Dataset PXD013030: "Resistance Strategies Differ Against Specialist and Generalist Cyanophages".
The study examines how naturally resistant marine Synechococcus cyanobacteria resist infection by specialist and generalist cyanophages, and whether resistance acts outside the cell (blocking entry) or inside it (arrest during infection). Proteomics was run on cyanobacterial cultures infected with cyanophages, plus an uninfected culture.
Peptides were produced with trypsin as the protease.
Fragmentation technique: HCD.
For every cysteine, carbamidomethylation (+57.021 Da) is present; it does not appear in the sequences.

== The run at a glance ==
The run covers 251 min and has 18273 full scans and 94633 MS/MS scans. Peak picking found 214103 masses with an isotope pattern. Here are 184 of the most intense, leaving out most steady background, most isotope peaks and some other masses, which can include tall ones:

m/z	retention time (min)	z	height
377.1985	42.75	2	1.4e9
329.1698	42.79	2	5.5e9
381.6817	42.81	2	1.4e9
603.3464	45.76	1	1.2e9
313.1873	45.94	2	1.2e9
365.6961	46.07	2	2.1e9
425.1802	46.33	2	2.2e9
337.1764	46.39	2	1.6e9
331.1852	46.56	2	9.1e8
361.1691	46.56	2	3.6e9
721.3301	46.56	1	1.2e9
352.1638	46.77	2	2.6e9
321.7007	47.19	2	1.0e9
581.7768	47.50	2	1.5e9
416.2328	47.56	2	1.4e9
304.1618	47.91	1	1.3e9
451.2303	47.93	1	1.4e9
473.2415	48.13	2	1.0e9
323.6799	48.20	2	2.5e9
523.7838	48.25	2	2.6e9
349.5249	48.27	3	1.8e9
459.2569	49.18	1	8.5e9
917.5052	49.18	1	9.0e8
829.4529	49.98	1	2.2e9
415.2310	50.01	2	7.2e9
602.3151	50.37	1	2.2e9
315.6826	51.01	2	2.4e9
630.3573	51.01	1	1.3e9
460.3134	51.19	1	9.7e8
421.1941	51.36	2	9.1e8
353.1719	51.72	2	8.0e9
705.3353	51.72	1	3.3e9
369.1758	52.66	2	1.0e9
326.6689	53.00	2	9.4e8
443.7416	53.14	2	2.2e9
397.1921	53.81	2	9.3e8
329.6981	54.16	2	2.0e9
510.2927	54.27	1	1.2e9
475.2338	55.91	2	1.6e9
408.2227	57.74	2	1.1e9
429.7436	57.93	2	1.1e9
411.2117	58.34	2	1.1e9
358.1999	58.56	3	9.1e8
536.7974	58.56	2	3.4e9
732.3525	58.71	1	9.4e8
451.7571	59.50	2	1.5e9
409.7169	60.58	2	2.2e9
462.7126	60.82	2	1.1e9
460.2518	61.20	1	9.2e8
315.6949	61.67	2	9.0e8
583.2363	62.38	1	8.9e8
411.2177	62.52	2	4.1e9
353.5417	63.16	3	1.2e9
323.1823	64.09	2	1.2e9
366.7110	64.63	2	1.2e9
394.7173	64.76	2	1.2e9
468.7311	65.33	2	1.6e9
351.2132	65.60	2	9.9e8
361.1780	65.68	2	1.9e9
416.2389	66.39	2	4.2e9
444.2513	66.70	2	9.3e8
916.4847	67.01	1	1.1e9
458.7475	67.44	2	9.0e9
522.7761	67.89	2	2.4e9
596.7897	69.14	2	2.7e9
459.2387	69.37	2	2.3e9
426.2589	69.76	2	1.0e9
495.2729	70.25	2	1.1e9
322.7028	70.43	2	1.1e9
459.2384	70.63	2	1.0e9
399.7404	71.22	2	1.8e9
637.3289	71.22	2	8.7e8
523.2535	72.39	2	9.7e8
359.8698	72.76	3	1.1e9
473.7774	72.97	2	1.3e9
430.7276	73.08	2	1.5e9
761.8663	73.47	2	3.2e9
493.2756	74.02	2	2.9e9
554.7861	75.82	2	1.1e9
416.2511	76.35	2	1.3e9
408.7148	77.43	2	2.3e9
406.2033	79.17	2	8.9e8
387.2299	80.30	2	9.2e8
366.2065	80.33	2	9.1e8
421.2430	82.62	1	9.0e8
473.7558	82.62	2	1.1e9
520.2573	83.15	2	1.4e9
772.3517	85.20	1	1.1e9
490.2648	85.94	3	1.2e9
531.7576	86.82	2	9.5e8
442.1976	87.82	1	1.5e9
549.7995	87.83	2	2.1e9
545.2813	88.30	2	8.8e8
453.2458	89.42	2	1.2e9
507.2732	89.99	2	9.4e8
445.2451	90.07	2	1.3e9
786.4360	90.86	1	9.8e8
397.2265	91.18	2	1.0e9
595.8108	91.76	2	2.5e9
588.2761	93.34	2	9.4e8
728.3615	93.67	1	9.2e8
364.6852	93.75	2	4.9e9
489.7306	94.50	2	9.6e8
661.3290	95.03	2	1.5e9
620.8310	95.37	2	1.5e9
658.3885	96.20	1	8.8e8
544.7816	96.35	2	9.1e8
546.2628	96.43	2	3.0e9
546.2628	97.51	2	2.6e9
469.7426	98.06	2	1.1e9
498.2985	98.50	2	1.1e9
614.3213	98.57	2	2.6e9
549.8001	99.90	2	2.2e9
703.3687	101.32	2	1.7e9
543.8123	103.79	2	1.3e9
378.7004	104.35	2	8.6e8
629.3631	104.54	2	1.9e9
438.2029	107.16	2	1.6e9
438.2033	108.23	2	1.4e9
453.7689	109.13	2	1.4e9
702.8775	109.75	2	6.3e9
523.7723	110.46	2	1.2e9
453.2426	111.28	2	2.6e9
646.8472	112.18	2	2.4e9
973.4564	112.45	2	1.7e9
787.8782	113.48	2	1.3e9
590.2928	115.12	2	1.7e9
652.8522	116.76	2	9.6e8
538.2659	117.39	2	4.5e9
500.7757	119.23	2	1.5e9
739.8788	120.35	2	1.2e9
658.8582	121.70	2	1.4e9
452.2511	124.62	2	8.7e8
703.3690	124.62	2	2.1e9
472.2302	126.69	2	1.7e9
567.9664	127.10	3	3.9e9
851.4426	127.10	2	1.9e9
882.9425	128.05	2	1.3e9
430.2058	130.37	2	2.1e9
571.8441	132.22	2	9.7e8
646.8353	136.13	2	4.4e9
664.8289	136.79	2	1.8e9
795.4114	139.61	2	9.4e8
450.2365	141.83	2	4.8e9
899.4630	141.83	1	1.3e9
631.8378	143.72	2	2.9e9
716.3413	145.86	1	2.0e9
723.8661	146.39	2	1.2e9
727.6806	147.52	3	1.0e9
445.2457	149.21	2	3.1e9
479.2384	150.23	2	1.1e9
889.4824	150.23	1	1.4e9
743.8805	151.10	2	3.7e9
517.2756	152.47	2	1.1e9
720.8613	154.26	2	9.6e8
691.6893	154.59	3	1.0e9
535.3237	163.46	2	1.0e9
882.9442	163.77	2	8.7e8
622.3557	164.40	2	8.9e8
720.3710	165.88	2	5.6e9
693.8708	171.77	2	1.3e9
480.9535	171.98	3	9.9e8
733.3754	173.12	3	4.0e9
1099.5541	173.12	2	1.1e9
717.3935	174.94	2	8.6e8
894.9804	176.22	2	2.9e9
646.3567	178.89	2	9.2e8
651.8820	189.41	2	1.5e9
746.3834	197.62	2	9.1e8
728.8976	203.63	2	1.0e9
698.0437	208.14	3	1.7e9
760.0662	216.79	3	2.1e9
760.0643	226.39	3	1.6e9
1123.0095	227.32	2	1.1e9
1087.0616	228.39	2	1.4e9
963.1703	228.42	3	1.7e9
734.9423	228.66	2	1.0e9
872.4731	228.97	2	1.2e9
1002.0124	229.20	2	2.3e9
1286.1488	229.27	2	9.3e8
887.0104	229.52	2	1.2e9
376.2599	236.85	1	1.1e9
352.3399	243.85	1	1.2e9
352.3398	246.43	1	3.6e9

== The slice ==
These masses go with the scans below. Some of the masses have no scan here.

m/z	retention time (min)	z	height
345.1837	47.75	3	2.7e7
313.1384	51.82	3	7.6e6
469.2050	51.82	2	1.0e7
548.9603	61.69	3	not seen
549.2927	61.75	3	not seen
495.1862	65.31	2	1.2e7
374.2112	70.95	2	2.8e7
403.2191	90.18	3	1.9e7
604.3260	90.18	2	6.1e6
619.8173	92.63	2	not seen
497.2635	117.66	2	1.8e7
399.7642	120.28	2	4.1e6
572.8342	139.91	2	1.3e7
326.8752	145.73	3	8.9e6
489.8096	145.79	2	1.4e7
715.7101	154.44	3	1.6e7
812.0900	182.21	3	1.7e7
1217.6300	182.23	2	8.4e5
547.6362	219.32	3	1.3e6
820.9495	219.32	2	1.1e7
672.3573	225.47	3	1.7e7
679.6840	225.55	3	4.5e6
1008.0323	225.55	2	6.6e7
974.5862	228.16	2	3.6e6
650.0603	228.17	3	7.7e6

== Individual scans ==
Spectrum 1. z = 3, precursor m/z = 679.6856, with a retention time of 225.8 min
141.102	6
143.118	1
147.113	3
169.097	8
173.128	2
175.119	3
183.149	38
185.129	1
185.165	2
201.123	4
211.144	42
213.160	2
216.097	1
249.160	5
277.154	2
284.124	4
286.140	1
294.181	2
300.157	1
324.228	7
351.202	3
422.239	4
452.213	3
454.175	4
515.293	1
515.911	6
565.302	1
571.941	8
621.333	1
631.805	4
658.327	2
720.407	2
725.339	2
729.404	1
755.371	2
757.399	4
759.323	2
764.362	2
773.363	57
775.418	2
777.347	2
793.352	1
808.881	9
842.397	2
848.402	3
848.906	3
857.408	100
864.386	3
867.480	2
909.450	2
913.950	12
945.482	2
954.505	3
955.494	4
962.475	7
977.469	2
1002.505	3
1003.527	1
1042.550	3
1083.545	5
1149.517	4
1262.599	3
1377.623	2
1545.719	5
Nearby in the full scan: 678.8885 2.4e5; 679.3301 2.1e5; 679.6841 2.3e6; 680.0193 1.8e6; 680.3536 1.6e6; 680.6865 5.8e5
Suggested sequence: IPIPAPADLGDLSGFEAGFK plus a sodium ion in place of a proton (+21.982 Da), site not determined
P(correct): 90%
Peak annotations:
ion	m/z
y(1)	147.113
y(2)	294.181
y(3)	351.202
y(4)	422.239
y(7)	777.347
y(8)	864.386
y(9)	977.469
y(11)	1149.517
y(12)	1262.599
y(12)^2+	631.805
y(13)	1377.623
y(15)	1545.719
y(15)^2+	773.363
y(16)^2+	808.881
y(17)^2+	857.408
y(17)^3+	571.941
y(18)^2+	913.950
y(19)^2+	962.475
b(2)	211.144
b(3)	324.228
y(2)-17	277.154
y(15)-18^2+	764.362
y(17)-18^2+	848.402
b(11)-18	1042.550
a(2)	183.149
int. PA-28	141.102
int. PA	169.097
int. LS-28	173.128
int. LS	201.123
int. PAD	284.124
int. DLG	286.140
int. ADL	300.157
int. PAPAD	452.213
y(17)-18^2+ isotope	848.906

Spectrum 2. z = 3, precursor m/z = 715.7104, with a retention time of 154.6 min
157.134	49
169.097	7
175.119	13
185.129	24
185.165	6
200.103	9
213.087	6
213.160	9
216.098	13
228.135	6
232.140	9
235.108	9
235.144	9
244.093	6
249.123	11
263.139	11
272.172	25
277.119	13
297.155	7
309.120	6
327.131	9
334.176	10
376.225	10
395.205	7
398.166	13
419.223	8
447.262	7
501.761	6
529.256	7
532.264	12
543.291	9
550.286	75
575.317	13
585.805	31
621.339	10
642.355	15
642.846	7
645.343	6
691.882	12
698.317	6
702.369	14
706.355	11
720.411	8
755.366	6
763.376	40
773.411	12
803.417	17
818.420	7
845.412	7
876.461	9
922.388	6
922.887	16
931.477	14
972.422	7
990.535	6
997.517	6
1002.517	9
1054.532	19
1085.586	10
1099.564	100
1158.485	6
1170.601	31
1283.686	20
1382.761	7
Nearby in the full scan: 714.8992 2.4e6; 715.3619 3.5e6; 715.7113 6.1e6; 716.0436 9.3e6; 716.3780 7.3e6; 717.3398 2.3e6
Suggested sequence: AIENTAYVLAPAQTGLHYGR
P(correct): 99%
Peak annotations:
ion	m/z
y(1)	175.119
y(2)	232.140
y(3)	395.205
y(4)	532.264
y(5)	645.343
y(6)	702.369
y(7)	803.417
y(8)	931.477
y(9)	1002.517
y(9)^2+	501.761
y(10)	1099.564
y(10)^2+	550.286
y(11)	1170.601
y(11)^2+	585.805
y(12)	1283.686
y(13)	1382.761
y(13)^2+	691.882
y(14)^2+	773.411
b(2)	185.129
b(8)-17	845.412
a(2)	157.134
int. AP	169.097
int. VL-28	185.165
int. AQ	200.103
int. VL	213.160
int. NT	216.098
int. AY	235.108
int. YV-28	235.144
int. EN	244.093
int. YV	263.139
int. PAQ	297.155
int. AYV	334.176
int. YVL	376.225
int. AYVL	447.262

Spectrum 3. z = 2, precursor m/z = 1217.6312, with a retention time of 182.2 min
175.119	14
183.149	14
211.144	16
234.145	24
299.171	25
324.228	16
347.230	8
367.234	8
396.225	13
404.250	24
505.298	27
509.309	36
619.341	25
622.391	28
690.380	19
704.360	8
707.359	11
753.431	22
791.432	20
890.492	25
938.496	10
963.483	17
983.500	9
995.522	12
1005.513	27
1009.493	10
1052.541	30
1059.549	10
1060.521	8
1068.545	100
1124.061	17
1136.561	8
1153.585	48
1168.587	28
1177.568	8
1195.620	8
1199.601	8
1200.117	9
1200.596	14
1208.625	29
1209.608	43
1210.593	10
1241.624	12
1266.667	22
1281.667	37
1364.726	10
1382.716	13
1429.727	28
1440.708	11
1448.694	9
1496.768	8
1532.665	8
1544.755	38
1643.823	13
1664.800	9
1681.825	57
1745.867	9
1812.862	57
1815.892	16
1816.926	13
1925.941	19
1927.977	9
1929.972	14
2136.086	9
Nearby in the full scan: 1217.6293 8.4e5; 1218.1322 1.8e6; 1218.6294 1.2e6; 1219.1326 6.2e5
Suggested sequence: LGQPIIMHDYITGGFTANTGLSK
P(correct): 99%
Peak annotations:
ion	m/z
y(2)	234.145
y(3)	347.230
y(4)	404.250
y(5)	505.298
y(6)	619.341
y(7)	690.380
y(8)	791.432
y(9)	938.496
y(10)	995.522
y(11)	1052.541
y(12)	1153.585
y(13)	1266.667
y(14)	1429.727
y(15)	1544.755
y(16)	1681.825
y(17)	1812.862
y(18)	1925.941
y(18)^2+	963.483
y(20)	2136.086
y(20)^2+	1068.545
b(3)	299.171
b(4)	396.225
b(5)	509.309
b(6)	622.391
b(7)	753.431
b(8)	890.492
b(9)	1005.513
b(10)	1168.587
b(11)	1281.667
b(12)	1382.716
b(14)	1496.768
b(15)	1643.823
b(17)	1815.892
b(18)	1929.972
y(12)-17	1136.561
y(16)-17	1664.800
y(20)-18^2+	1059.549
y(21)-17^2+	1124.061
p-18^2+	1208.625
int. PI-28	183.149
int. PI	211.144
int. PII	324.228
int. PIIMHD	707.359

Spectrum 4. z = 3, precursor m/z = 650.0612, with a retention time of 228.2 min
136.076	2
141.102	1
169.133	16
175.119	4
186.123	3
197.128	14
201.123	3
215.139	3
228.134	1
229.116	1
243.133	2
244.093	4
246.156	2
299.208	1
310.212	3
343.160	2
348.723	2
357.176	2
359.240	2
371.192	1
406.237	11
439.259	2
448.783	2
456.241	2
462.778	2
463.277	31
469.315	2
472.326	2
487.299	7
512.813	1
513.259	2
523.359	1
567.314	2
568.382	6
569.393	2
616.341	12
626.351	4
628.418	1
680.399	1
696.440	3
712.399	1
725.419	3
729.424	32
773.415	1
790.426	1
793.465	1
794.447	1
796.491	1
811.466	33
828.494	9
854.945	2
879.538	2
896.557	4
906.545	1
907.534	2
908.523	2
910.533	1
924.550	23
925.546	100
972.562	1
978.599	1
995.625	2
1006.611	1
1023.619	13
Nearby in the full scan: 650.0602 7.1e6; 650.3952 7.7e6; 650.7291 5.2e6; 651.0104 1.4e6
Suggested sequence: KINLVQDLVPILEQVAR
P(correct): 99%
Peak annotations:
ion	m/z
y(1)	175.119
y(2)	246.156
y(7)	828.494
y(8)	925.546
y(8)^2+	463.277
y(9)^2+	512.813
y(16)^2+	910.533
b(4)	469.315
b(5)	568.382
b(6)	696.440
b(6)^2+	348.723
b(7)	811.466
b(7)^2+	406.237
b(8)	924.550
b(8)^2+	462.778
b(9)	1023.619
y(8)-17	908.523
b(7)-17	794.447
b(8)-18	906.545
a(8)	896.557
a(9)	995.625
int. VP-28	169.133
int. VP	197.128
int. LE-28	215.139
int. IN	228.134
int. LE	243.133
int. QD	244.093
int. LVP	310.212
int. VQD	343.160
int. QDL	357.176
int. LEQ	371.192
int. PILEQV	680.399

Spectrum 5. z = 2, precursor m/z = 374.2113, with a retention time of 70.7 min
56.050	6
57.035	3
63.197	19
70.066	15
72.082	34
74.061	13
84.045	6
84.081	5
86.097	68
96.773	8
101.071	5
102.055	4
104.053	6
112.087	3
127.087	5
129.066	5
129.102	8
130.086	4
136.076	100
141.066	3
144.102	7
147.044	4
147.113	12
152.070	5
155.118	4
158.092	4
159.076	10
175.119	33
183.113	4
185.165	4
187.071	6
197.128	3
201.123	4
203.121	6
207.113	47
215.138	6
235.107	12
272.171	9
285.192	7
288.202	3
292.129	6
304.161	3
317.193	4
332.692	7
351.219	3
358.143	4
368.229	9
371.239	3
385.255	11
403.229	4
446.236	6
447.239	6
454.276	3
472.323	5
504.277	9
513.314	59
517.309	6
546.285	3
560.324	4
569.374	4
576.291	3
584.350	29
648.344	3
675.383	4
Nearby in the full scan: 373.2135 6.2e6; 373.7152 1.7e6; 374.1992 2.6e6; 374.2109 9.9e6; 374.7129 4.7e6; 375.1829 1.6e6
Suggested sequence: YAGAPLR
P(correct): 99%
Peak annotations:
ion	m/z
y(1)	175.119
y(2)	288.202
y(3)	385.255
y(5)	513.314
y(6)	584.350
b(2)	235.107
b(3)	292.129
y(1)-17	158.092
y(3)-17	368.229
a(2)	207.113
int. AG-28	101.071
int. AG	129.066
imm P	70.066
imm L/I	86.097
imm R-17	112.087
imm Y	136.076

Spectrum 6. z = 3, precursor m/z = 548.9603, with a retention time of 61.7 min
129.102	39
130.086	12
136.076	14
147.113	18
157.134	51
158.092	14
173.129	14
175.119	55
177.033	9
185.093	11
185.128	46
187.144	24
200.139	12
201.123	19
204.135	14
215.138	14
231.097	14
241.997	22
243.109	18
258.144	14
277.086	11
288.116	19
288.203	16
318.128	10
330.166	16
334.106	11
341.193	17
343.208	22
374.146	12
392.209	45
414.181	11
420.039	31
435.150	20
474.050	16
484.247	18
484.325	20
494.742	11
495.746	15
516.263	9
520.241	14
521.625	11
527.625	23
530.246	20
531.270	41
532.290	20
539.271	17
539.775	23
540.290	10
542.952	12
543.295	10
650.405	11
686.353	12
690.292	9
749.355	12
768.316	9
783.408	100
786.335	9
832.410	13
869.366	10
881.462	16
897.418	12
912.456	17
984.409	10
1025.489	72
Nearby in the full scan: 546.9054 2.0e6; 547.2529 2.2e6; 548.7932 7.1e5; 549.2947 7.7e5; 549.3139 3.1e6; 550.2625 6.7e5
Suggested sequence: RPPVVTVM[+15.9949]GHVDHGK
P(correct): 60%
Peak annotations:
ion	m/z
y(1)	147.113
y(2)	204.135
y(3)	341.193
y(7)	749.355
b(6)	650.405
y(1)-18	129.102
y(1)-17	130.086
y(8)-64	832.410
p-64^3+	527.625
p-18^3+	542.952
p-17^3+	543.295

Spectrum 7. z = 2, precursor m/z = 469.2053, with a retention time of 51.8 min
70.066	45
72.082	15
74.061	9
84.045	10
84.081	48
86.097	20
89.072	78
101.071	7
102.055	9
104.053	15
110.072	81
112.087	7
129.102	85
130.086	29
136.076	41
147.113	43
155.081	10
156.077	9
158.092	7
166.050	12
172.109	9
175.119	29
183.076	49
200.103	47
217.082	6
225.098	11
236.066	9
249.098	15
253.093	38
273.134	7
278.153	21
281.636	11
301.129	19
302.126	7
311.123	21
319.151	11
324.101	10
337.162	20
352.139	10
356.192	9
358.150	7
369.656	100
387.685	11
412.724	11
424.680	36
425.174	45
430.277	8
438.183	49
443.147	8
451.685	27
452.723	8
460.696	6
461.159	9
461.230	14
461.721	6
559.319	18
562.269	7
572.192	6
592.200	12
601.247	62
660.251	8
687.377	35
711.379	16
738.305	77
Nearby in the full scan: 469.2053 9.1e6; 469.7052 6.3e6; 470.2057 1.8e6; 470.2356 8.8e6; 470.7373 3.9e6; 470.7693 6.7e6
Suggested sequence: AQHYCMK
P(correct): 99%
Peak annotations:
ion	m/z
y(1)	147.113
y(2)	278.153
y(3)	438.183
y(4)	601.247
y(4)^2+	301.129
y(5)	738.305
y(5)^2+	369.656
b(2)	200.103
b(3)	337.162
b(5)	660.251
y(1)-18	129.102
y(1)-17	130.086
y(6)-17^2+	425.174
b(2)-17	183.076
b(3)-18	319.151
a(2)	172.109
int. YC	324.101
int. HYC	461.159
int. HYCM	592.200
imm Q-17	84.045
imm K-17	84.081
imm Q	101.071
imm M	104.053
imm H	110.072
imm Y	136.076

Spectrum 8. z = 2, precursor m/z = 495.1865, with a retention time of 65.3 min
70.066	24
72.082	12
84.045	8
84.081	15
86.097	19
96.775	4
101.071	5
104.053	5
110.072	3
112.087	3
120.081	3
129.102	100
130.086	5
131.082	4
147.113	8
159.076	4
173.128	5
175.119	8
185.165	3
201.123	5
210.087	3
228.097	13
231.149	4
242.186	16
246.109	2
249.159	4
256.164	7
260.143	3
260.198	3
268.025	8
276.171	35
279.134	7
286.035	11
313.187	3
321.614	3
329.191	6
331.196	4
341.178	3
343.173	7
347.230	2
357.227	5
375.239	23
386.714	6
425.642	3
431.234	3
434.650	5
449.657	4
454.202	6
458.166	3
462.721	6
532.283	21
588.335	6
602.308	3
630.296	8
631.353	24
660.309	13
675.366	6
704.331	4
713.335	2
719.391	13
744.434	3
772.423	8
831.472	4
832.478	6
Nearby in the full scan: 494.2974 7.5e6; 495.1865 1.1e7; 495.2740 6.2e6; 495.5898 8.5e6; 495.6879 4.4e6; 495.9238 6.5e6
Suggested sequence: unidentified

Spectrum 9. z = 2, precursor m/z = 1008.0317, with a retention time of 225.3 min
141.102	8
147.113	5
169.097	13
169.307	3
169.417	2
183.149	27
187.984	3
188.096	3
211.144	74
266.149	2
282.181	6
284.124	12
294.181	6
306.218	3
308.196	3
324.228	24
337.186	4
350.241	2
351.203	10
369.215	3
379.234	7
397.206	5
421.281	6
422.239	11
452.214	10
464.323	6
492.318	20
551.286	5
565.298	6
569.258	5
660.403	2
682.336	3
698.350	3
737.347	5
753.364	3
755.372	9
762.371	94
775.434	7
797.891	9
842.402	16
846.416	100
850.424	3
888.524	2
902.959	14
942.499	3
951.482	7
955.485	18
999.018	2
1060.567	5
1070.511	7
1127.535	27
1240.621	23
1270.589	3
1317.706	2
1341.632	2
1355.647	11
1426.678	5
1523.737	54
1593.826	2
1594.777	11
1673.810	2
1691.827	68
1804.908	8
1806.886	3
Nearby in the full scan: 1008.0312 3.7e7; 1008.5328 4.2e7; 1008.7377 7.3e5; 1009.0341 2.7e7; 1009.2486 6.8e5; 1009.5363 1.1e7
Compared with scan 1, this peptide measures about 21.99 Da lighter. The peaks in common include that scan's b(2), b(3), y(1), y(2), y(3) and y(4). Moved by the same mass: that scan's y(7) to 755.372, y(8) to 842.402, y(9) to 955.485, y(11) to 1127.535, y(12) to 1240.621.
Suggested sequence: IPIPAPADLGDLSGFEAGFK
P(correct): 99%
Peak annotations:
ion	m/z
y(1)	147.113
y(2)	294.181
y(3)	351.203
y(4)	422.239
y(5)	551.286
y(6)	698.350
y(7)	755.372
y(8)	842.402
y(9)	955.485
y(10)	1070.511
y(11)	1127.535
y(12)	1240.621
y(13)	1355.647
y(14)	1426.678
y(15)	1523.737
y(15)^2+	762.371
y(16)	1594.777
y(16)^2+	797.891
y(17)	1691.827
y(17)^2+	846.416
y(18)	1804.908
y(18)^2+	902.959
y(19)^2+	951.482
b(2)	211.144
b(3)	324.228
b(4)	421.281
b(5)	492.318
b(7)	660.403
b(8)	775.434
b(9)	888.524
b(11)	1060.567
b(14)	1317.706
b(16)	1593.826
y(15)-18^2+	753.364
y(17)-18	1673.810
b(3)-18	306.218
a(2)	183.149
a(5)	464.323
p-18^2+	999.018
int. PA-28	141.102
int. PA	169.097
int. PAP	266.149
int. IPA	282.181
int. PAD	284.124
int. PIP	308.196
int. PAPA	337.186
int. PIPA	379.234
int. PADL	397.206
int. PAPAD	452.214
int. PAPADL	565.298
int. PADLGD	569.258

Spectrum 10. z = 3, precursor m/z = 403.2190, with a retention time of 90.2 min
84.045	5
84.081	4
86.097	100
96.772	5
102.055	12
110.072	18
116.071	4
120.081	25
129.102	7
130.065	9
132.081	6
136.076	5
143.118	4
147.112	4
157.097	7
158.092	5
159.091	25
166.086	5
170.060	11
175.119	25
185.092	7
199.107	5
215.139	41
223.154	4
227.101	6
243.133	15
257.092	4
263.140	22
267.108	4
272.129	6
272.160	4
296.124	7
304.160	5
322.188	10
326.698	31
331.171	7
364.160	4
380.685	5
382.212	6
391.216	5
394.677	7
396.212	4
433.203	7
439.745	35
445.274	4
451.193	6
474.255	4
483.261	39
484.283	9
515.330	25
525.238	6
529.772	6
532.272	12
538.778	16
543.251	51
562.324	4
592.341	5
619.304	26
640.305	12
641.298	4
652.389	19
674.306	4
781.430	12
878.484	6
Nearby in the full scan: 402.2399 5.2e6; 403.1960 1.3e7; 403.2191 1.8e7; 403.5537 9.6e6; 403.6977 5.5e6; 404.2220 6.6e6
Suggested sequence: LESPEHIGAVR
P(correct): 99%
Peak annotations:
ion	m/z
y(1)	175.119
y(5)	515.330
y(6)	652.389
y(6)^2+	326.698
y(7)	781.430
y(7)^2+	391.216
y(8)	878.484
y(8)^2+	439.745
y(9)^2+	483.261
b(2)	243.133
y(1)-17	158.092
y(7)-18^2+	382.212
y(9)-18^2+	474.255
y(10)-18^2+	538.778
a(2)	215.139
int. SP-28	157.097
int. SP	185.092
int. PE-28	199.107
int. PE	227.101
int. EH	267.108
int. PEH	364.160
int. SPEH	451.193
imm E-18	84.045
imm L/I	86.097
imm E	102.055
imm H	110.072

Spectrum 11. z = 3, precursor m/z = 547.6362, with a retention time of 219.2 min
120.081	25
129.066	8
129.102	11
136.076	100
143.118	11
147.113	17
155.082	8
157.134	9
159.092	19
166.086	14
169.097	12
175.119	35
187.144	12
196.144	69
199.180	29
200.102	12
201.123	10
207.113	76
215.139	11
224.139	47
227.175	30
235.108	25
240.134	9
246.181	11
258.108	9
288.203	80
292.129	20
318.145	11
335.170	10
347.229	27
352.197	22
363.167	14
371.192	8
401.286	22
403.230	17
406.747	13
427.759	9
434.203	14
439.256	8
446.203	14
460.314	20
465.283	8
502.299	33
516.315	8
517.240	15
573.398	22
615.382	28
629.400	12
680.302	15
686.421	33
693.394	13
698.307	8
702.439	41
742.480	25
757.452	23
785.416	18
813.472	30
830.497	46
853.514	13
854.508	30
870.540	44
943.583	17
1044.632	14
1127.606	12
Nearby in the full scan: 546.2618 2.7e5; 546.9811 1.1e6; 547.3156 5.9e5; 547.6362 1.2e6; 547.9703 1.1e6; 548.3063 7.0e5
Suggested sequence: AYGAAYTLQELLTVK
P(correct): 99%
Peak annotations:
ion	m/z
y(1)	147.113
y(2)	246.181
y(3)	347.229
y(4)	460.314
y(5)	573.398
y(6)	702.439
y(7)	830.497
y(8)	943.583
y(9)	1044.632
b(2)	235.108
b(3)	292.129
b(4)	363.167
b(5)	434.203
b(7)	698.307
y(1)-18	129.102
y(7)-17	813.472
y(7)-18^2+	406.747
b(7)-18	680.302
a(2)	207.113
a(4)	335.170
int. GAA	200.102
int. LQE	371.192
imm Y	136.076

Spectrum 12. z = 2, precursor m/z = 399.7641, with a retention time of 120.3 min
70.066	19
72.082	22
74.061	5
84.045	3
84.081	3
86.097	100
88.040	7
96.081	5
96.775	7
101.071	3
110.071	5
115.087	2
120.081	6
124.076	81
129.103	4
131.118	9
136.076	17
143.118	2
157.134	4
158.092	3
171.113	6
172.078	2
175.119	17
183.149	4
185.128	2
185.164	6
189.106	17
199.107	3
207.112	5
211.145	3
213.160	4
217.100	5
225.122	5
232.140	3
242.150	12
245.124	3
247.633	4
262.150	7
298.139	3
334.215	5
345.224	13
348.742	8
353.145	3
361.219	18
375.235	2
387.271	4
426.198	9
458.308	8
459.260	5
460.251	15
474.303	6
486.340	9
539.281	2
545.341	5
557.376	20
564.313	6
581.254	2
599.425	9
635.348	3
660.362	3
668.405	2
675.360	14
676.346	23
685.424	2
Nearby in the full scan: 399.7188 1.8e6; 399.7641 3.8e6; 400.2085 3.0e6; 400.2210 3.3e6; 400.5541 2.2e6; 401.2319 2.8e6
Suggested sequence: none found

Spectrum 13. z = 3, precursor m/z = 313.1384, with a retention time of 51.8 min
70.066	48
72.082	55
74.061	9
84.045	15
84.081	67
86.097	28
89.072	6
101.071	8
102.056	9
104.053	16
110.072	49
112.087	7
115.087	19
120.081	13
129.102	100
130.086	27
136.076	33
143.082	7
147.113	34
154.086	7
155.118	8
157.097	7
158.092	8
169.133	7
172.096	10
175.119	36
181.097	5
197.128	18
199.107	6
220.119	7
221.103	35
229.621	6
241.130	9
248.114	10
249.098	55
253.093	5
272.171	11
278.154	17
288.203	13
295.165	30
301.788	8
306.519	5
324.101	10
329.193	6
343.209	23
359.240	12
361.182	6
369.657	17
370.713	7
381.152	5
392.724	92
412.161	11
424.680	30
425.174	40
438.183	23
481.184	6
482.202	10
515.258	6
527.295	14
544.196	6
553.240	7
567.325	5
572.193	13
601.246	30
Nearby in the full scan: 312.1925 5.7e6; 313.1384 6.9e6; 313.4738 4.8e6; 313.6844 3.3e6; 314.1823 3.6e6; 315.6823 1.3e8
The same neutral mass as scan 7, at another charge and at about the same time. Recurring here: scan 7's y(1), y(2), y(3), y(4) and y(5)^2+.
Suggested sequence: AQHYCMK
P(correct): 99%
Peak annotations:
ion	m/z
y(1)	147.113
y(1)^2+	74.061
y(2)	278.154
y(3)	438.183
y(4)	601.246
y(5)^2+	369.657
y(1)-18	129.102
y(1)-17	130.086
y(6)-17^2+	425.174
imm Q-17	84.045
imm K-17	84.081
imm Q	101.071
imm M	104.053
imm H	110.072
imm Y	136.076

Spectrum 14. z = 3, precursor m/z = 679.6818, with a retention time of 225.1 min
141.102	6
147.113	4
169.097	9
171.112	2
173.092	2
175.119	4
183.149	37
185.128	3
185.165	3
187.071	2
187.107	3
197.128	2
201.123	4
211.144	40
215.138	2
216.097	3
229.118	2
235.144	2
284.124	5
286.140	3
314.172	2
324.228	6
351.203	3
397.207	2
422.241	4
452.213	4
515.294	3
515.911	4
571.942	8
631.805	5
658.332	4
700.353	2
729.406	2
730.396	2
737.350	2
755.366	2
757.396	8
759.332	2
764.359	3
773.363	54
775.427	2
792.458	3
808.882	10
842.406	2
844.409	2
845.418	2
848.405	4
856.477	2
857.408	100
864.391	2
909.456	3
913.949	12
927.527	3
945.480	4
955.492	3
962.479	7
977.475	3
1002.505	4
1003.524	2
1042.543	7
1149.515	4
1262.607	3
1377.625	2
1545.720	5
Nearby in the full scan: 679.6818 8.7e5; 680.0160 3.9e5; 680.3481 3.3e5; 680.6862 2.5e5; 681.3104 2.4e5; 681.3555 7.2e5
Same precursor as scan 1. Recurring here: that scan's y(13), y(15), y(15)^2+, y(16)^2+, y(17)^2+, y(17)^3+, y(18)^2+ and y(19)^2+.
Suggested sequence: IPIPAPADLGDLSGFEAGFK and a sodium ion in place of a proton (+21.982 Da), position not fixed by the fragments
P(correct): 90%
Peak annotations:
ion	m/z
y(1)	147.113
y(3)	351.203
y(4)	422.241
y(8)	864.391
y(9)	977.475
y(11)	1149.515
y(12)	1262.607
y(12)^2+	631.805
y(13)	1377.625
y(15)	1545.720
y(15)^2+	773.363
y(16)^2+	808.882
y(17)^2+	857.408
y(17)^3+	571.942
y(18)^2+	913.949
y(19)^2+	962.479
b(2)	211.144
b(3)	324.228
b(8)	775.427
y(15)-18^2+	764.359
y(17)-18^2+	848.405
b(10)-18	927.527
a(2)	183.149
int. PA-28	141.102
int. PA	169.097
int. LG	171.112
int. AD	187.071
int. LS	201.123
int. DL	229.118
int. PAD	284.124
int. DLG	286.140
int. PADL	397.207
int. PAPAD	452.213

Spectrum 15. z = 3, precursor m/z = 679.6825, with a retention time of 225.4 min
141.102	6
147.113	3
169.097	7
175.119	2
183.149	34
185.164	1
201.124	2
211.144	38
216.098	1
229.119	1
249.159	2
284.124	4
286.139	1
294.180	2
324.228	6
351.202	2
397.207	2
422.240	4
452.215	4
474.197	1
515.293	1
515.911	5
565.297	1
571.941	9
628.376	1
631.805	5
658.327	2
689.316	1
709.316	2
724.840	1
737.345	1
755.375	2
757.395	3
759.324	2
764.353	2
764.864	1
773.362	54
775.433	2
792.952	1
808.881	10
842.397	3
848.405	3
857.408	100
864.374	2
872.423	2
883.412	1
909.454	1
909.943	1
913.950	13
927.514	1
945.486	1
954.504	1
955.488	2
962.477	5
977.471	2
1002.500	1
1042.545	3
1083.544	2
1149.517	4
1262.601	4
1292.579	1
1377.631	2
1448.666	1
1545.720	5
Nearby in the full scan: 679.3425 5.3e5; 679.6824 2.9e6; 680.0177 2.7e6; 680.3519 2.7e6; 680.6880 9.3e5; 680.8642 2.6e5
The same precursor as scan 14 and at about the same time. A modification may sit on another residue here, which would move the fragments between the two sites. Shared peaks include that scan's y(13), y(15), y(15)^2+, y(16)^2+, y(17)^2+, y(17)^3+, y(18)^2+ and y(19)^2+.
Suggested sequence: IPIPAPADLGDLSGFEAGFK and a sodium ion in place of a proton (+21.982 Da), position not fixed by the fragments
P(correct): 90%
Peak annotations:
ion	m/z
y(1)	147.113
y(2)	294.180
y(3)	351.202
y(4)	422.240
y(7)	755.375
y(8)	842.397
y(9)	955.488
y(11)	1149.517
y(12)	1262.601
y(12)^2+	631.805
y(13)	1377.631
y(13)^2+	689.316
y(14)	1448.666
y(14)^2+	724.840
y(15)	1545.720
y(15)^2+	773.362
y(16)^2+	808.881
y(17)^2+	857.408
y(17)^3+	571.941
y(18)^2+	913.950
y(19)^2+	962.477
b(2)	211.144
b(3)	324.228
b(8)	775.433
y(15)-18^2+	764.353
y(17)-18^2+	848.405
a(2)	183.149
int. PA-28	141.102
int. PA	169.097
int. LS	201.124
int. DL	229.119
int. PAD	284.124
int. DLG	286.139
int. PADL	397.207
int. PAPAD	452.215
int. PAPADL	565.297

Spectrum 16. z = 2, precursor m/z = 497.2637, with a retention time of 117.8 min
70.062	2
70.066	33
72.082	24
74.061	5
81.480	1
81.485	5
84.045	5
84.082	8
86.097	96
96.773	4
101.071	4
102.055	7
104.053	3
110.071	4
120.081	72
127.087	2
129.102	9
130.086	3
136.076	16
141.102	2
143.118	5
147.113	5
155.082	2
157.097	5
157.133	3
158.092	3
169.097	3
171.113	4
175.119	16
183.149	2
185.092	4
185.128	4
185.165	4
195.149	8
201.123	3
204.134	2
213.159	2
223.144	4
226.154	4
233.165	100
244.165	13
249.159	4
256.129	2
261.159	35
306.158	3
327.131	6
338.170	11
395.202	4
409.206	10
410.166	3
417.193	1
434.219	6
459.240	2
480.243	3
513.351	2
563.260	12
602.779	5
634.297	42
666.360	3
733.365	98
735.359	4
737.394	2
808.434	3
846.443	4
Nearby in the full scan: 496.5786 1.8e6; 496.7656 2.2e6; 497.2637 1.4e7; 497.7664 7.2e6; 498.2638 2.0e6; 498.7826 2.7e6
Suggested sequence: FIVAEQMR
P(correct): 99%
Peak annotations:
ion	m/z
y(1)	175.119
y(2)	306.158
y(3)	434.219
y(4)	563.260
y(5)	634.297
y(6)	733.365
y(7)	846.443
b(2)	261.159
y(1)-17	158.092
y(3)-17	417.193
a(2)	233.165
int. VA-28	143.118
int. VA	171.113
int. IV-28	185.165
int. IV	213.159
imm V	72.082
imm E-18	84.045
imm L/I	86.097
imm Q	101.071
imm E	102.055
imm M	104.053
imm F	120.081

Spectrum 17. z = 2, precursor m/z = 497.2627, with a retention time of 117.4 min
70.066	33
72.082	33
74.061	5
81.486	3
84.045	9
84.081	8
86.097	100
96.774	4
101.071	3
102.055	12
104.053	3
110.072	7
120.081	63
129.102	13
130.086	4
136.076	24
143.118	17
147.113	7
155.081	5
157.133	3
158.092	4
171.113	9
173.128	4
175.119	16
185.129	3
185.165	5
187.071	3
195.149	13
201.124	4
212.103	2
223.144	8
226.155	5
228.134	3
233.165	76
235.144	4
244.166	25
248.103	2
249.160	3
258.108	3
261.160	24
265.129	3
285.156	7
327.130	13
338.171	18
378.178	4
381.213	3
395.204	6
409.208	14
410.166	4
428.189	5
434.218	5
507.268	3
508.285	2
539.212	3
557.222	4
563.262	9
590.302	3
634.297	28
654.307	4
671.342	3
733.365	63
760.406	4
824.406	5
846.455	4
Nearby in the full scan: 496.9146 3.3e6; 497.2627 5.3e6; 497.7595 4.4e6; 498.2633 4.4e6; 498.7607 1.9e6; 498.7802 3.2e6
The same precursor as scan 16 and at about the same time. Recurring here: scan 16's b(2), y(1), y(3), y(4), y(5), y(6) and y(7).
Suggested sequence: FIVAEQMR
P(correct): 99%
Peak annotations:
ion	m/z
y(1)	175.119
y(3)	434.218
y(4)	563.262
y(5)	634.297
y(6)	733.365
y(7)	846.455
b(2)	261.160
y(1)-17	158.092
b(6)-17	671.342
a(2)	233.165
int. VA-28	143.118
int. VA	171.113
int. EQ	258.108
imm V	72.082
imm E-18	84.045
imm L/I	86.097
imm Q	101.071
imm E	102.055
imm M	104.053
imm F	120.081

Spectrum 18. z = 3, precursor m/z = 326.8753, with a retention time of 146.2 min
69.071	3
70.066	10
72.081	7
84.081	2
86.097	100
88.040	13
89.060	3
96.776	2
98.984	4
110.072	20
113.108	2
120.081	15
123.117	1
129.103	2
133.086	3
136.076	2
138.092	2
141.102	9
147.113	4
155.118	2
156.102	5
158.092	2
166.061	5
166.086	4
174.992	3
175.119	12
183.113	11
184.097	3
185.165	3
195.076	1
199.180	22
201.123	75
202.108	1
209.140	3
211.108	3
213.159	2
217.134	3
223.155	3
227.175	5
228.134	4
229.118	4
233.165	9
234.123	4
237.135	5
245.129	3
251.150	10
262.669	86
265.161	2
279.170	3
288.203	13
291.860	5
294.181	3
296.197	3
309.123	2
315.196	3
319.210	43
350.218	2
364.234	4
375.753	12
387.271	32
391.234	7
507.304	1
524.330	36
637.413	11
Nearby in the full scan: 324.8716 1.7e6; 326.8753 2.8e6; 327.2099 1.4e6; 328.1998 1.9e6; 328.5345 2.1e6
Suggested sequence: DLILHVIR
P(correct): 99%
Peak annotations:
ion	m/z
y(1)	175.119
y(2)	288.203
y(3)	387.271
y(4)	524.330
y(4)^2+	262.669
y(5)	637.413
y(5)^2+	319.210
y(6)^2+	375.753
b(2)	229.118
y(1)-17	158.092
y(4)-17	507.304
b(2)-18	211.108
a(1)	88.040
a(2)	201.123
int. VI-28	185.165
int. LI-28	199.180
int. HV-28	209.140
int. VI	213.159
int. LH-28	223.155
int. LI	227.175
int. HV	237.135
int. LH	251.150
int. LHV	350.218
int. ILH	364.234
imm V	72.081
imm L/I	86.097
imm H	110.072

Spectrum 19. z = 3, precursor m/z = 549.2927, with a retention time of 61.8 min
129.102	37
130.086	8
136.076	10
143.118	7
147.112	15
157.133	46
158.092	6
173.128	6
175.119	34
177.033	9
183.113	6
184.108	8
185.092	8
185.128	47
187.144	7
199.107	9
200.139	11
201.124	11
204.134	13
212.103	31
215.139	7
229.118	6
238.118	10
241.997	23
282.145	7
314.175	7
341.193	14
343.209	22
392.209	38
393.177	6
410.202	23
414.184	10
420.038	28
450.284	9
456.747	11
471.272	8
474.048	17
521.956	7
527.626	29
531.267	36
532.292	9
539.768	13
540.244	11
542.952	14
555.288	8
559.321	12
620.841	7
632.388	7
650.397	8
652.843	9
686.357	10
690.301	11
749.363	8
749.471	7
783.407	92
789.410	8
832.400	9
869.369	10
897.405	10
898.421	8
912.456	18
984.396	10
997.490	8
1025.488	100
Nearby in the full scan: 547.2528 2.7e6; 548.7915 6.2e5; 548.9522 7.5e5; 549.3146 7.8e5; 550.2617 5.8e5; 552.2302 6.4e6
Suggested sequence: RPPVVTVM[+15.9949]GHVDHGK as its M+1 isotope
P(correct): 90%
Peak annotations:
ion	m/z
y(1)	147.112
y(2)	204.134
y(3)	341.193
y(5)	555.288
y(7)	749.363
b(4)	450.284
b(6)	650.397
b(7)	749.471
b(12)^2+	652.843
y(1)-18	129.102
y(1)-17	130.086
y(8)-64	832.400
b(6)-18	632.388
p-64^3+	527.626
p-18^3+	542.952

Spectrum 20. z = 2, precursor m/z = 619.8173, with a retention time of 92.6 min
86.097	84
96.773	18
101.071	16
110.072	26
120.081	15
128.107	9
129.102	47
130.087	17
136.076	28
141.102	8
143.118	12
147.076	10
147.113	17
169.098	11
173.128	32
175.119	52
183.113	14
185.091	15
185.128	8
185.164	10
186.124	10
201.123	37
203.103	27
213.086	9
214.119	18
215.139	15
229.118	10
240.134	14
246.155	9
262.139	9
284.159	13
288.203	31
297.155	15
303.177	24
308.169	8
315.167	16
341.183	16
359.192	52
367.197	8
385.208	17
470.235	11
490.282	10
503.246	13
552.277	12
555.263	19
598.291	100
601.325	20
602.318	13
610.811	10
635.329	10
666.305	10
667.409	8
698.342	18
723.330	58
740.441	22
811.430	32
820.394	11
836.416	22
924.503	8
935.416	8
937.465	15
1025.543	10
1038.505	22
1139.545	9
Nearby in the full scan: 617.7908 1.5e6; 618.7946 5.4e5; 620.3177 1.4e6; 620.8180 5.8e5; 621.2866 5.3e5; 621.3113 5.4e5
Suggested sequence: VTTTIGYGSPN[+0.9840]K
P(correct): 99%
Peak annotations:
ion	m/z
y(1)	147.113
y(2)	262.139
y(3)	359.192
y(5)	503.246
y(6)	666.305
y(7)	723.330
y(8)	836.416
y(9)	937.465
y(10)	1038.505
b(2)	201.123
y(1)-18	129.102
y(1)-17	130.087
y(3)-18	341.183
b(2)-18	183.113
b(3)-18	284.159
b(4)-18	385.208
a(2)	173.128
p-18^2+	610.811
imm L/I	86.097
imm Y	136.076

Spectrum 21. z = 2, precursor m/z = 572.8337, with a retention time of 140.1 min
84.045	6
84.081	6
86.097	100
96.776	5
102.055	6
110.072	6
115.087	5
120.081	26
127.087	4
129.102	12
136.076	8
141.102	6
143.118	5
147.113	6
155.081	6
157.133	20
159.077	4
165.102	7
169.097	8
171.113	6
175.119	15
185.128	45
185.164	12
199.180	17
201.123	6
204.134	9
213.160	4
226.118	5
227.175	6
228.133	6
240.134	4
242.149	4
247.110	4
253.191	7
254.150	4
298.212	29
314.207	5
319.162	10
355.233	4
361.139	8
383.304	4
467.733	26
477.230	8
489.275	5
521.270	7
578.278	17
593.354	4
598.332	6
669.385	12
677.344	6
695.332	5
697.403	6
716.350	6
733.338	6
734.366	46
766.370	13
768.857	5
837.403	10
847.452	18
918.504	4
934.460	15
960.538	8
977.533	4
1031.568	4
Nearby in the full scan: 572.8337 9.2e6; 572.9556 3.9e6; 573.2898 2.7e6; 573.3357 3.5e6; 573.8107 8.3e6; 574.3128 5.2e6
Suggested sequence: LALIGVTGTN[+0.9840]GK
P(correct): 98%
Peak annotations:
ion	m/z
y(1)	147.113
y(2)	204.134
y(3)	319.162
y(5)	477.230
y(6)	578.278
y(7)	677.344
y(8)	734.366
y(9)	847.452
y(10)	960.538
y(11)	1031.568
b(2)	185.128
b(3)	298.212
y(1)-18	129.102
a(2)	157.133
int. IG-28	143.118
int. TG	159.077
int. IG	171.113
int. LI-28	199.180
int. VT	201.123
int. LI	227.175
int. ALIG	355.233
imm K-17	84.081
imm L/I	86.097

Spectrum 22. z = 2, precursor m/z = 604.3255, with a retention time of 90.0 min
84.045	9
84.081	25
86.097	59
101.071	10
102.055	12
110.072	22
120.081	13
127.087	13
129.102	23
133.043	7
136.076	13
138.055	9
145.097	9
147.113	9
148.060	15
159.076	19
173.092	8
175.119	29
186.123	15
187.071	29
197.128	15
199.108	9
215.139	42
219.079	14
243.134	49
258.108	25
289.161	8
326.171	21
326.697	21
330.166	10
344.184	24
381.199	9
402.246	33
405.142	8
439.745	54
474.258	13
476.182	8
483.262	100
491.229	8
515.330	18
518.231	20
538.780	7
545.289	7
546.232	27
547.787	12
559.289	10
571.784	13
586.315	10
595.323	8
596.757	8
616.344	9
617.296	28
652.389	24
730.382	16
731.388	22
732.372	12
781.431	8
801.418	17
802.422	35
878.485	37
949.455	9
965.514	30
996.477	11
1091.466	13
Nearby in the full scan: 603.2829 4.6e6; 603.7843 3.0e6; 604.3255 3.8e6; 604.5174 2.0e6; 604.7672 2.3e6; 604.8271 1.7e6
Same neutral mass as scan 10, at another charge and at about the same time. Recurring here: scan 10's y(1), y(5), y(6), y(6)^2+, y(7), y(8), y(8)^2+ and y(9)^2+.
Suggested sequence: LESPEHIGAVR
P(correct): 99%
Peak annotations:
ion	m/z
y(1)	175.119
y(4)	402.246
y(5)	515.330
y(6)	652.389
y(6)^2+	326.697
y(7)	781.431
y(8)	878.485
y(8)^2+	439.745
y(9)	965.514
y(9)^2+	483.262
y(10)^2+	547.787
b(2)	243.134
b(3)	330.166
y(9)-18^2+	474.258
y(10)-18^2+	538.780
a(2)	215.139
p-18^2+	595.323
imm E-18	84.045
imm L/I	86.097
imm E	102.055
imm H	110.072

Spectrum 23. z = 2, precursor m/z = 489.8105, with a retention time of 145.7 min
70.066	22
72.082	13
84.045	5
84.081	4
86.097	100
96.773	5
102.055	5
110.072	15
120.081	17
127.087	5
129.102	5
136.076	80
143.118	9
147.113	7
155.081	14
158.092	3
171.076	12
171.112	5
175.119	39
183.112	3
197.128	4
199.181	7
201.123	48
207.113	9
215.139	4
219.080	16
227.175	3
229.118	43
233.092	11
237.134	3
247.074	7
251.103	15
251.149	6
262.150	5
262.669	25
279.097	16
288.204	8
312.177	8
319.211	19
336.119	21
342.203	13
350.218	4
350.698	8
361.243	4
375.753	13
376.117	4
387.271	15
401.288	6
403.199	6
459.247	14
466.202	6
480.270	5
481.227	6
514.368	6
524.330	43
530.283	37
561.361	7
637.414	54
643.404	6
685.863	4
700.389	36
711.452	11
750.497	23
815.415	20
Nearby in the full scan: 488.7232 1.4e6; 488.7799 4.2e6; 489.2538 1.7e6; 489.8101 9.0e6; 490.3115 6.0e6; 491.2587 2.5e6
The same neutral mass as scan 18, at another charge. Shared peaks include scan 18's y(1), y(2), y(3), y(4), y(4)^2+, y(5), y(5)^2+ and y(6)^2+.
Suggested sequence: DLILHVIR
P(correct): 99%
Peak annotations:
ion	m/z
y(1)	175.119
y(2)	288.204
y(3)	387.271
y(4)	524.330
y(4)^2+	262.669
y(5)	637.414
y(5)^2+	319.211
y(6)	750.497
y(6)^2+	375.753
b(2)	229.118
b(3)	342.203
y(1)-17	158.092
a(2)	201.123
int. LI-28	199.181
int. LI	227.175
int. HV	237.134
int. LH	251.149
int. LHV	350.218
imm V	72.082
imm L/I	86.097
imm H	110.072

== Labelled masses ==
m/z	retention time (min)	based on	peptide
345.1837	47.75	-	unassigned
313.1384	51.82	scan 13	AQHYCMK
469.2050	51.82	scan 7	AQHYCMK
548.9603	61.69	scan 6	RPPVVTVM[+15.9949]GHVDHGK (uncertain)
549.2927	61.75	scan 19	RPPVVTVM[+15.9949]GHVDHGK as its M+1 isotope
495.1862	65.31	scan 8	unassigned
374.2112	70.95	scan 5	YAGAPLR
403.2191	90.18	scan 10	LESPEHIGAVR
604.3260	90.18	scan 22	LESPEHIGAVR
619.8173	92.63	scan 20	VTTTIGYGSPN[+0.9840]K
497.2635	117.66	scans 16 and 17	FIVAEQMR
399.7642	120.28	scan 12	unassigned
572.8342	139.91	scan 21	LALIGVTGTN[+0.9840]GK
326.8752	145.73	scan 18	DLILHVIR
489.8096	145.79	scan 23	DLILHVIR
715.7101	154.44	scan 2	AIENTAYVLAPAQTGLHYGR
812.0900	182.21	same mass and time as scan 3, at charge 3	LGQPIIMHDYITGGFTANTGLSK
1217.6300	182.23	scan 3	LGQPIIMHDYITGGFTANTGLSK
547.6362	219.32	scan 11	AYGAAYTLQELLTVK
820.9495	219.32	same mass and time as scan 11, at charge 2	AYGAAYTLQELLTVK
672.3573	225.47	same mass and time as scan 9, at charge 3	IPIPAPADLGDLSGFEAGFK
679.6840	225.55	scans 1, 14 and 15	IPIPAPADLGDLSGFEAGFK with a sodium ion in place of a proton (+21.982 Da) (unlocalised)
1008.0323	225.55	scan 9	IPIPAPADLGDLSGFEAGFK
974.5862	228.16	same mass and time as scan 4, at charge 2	KINLVQDLVPILEQVAR
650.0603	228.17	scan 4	KINLVQDLVPILEQVAR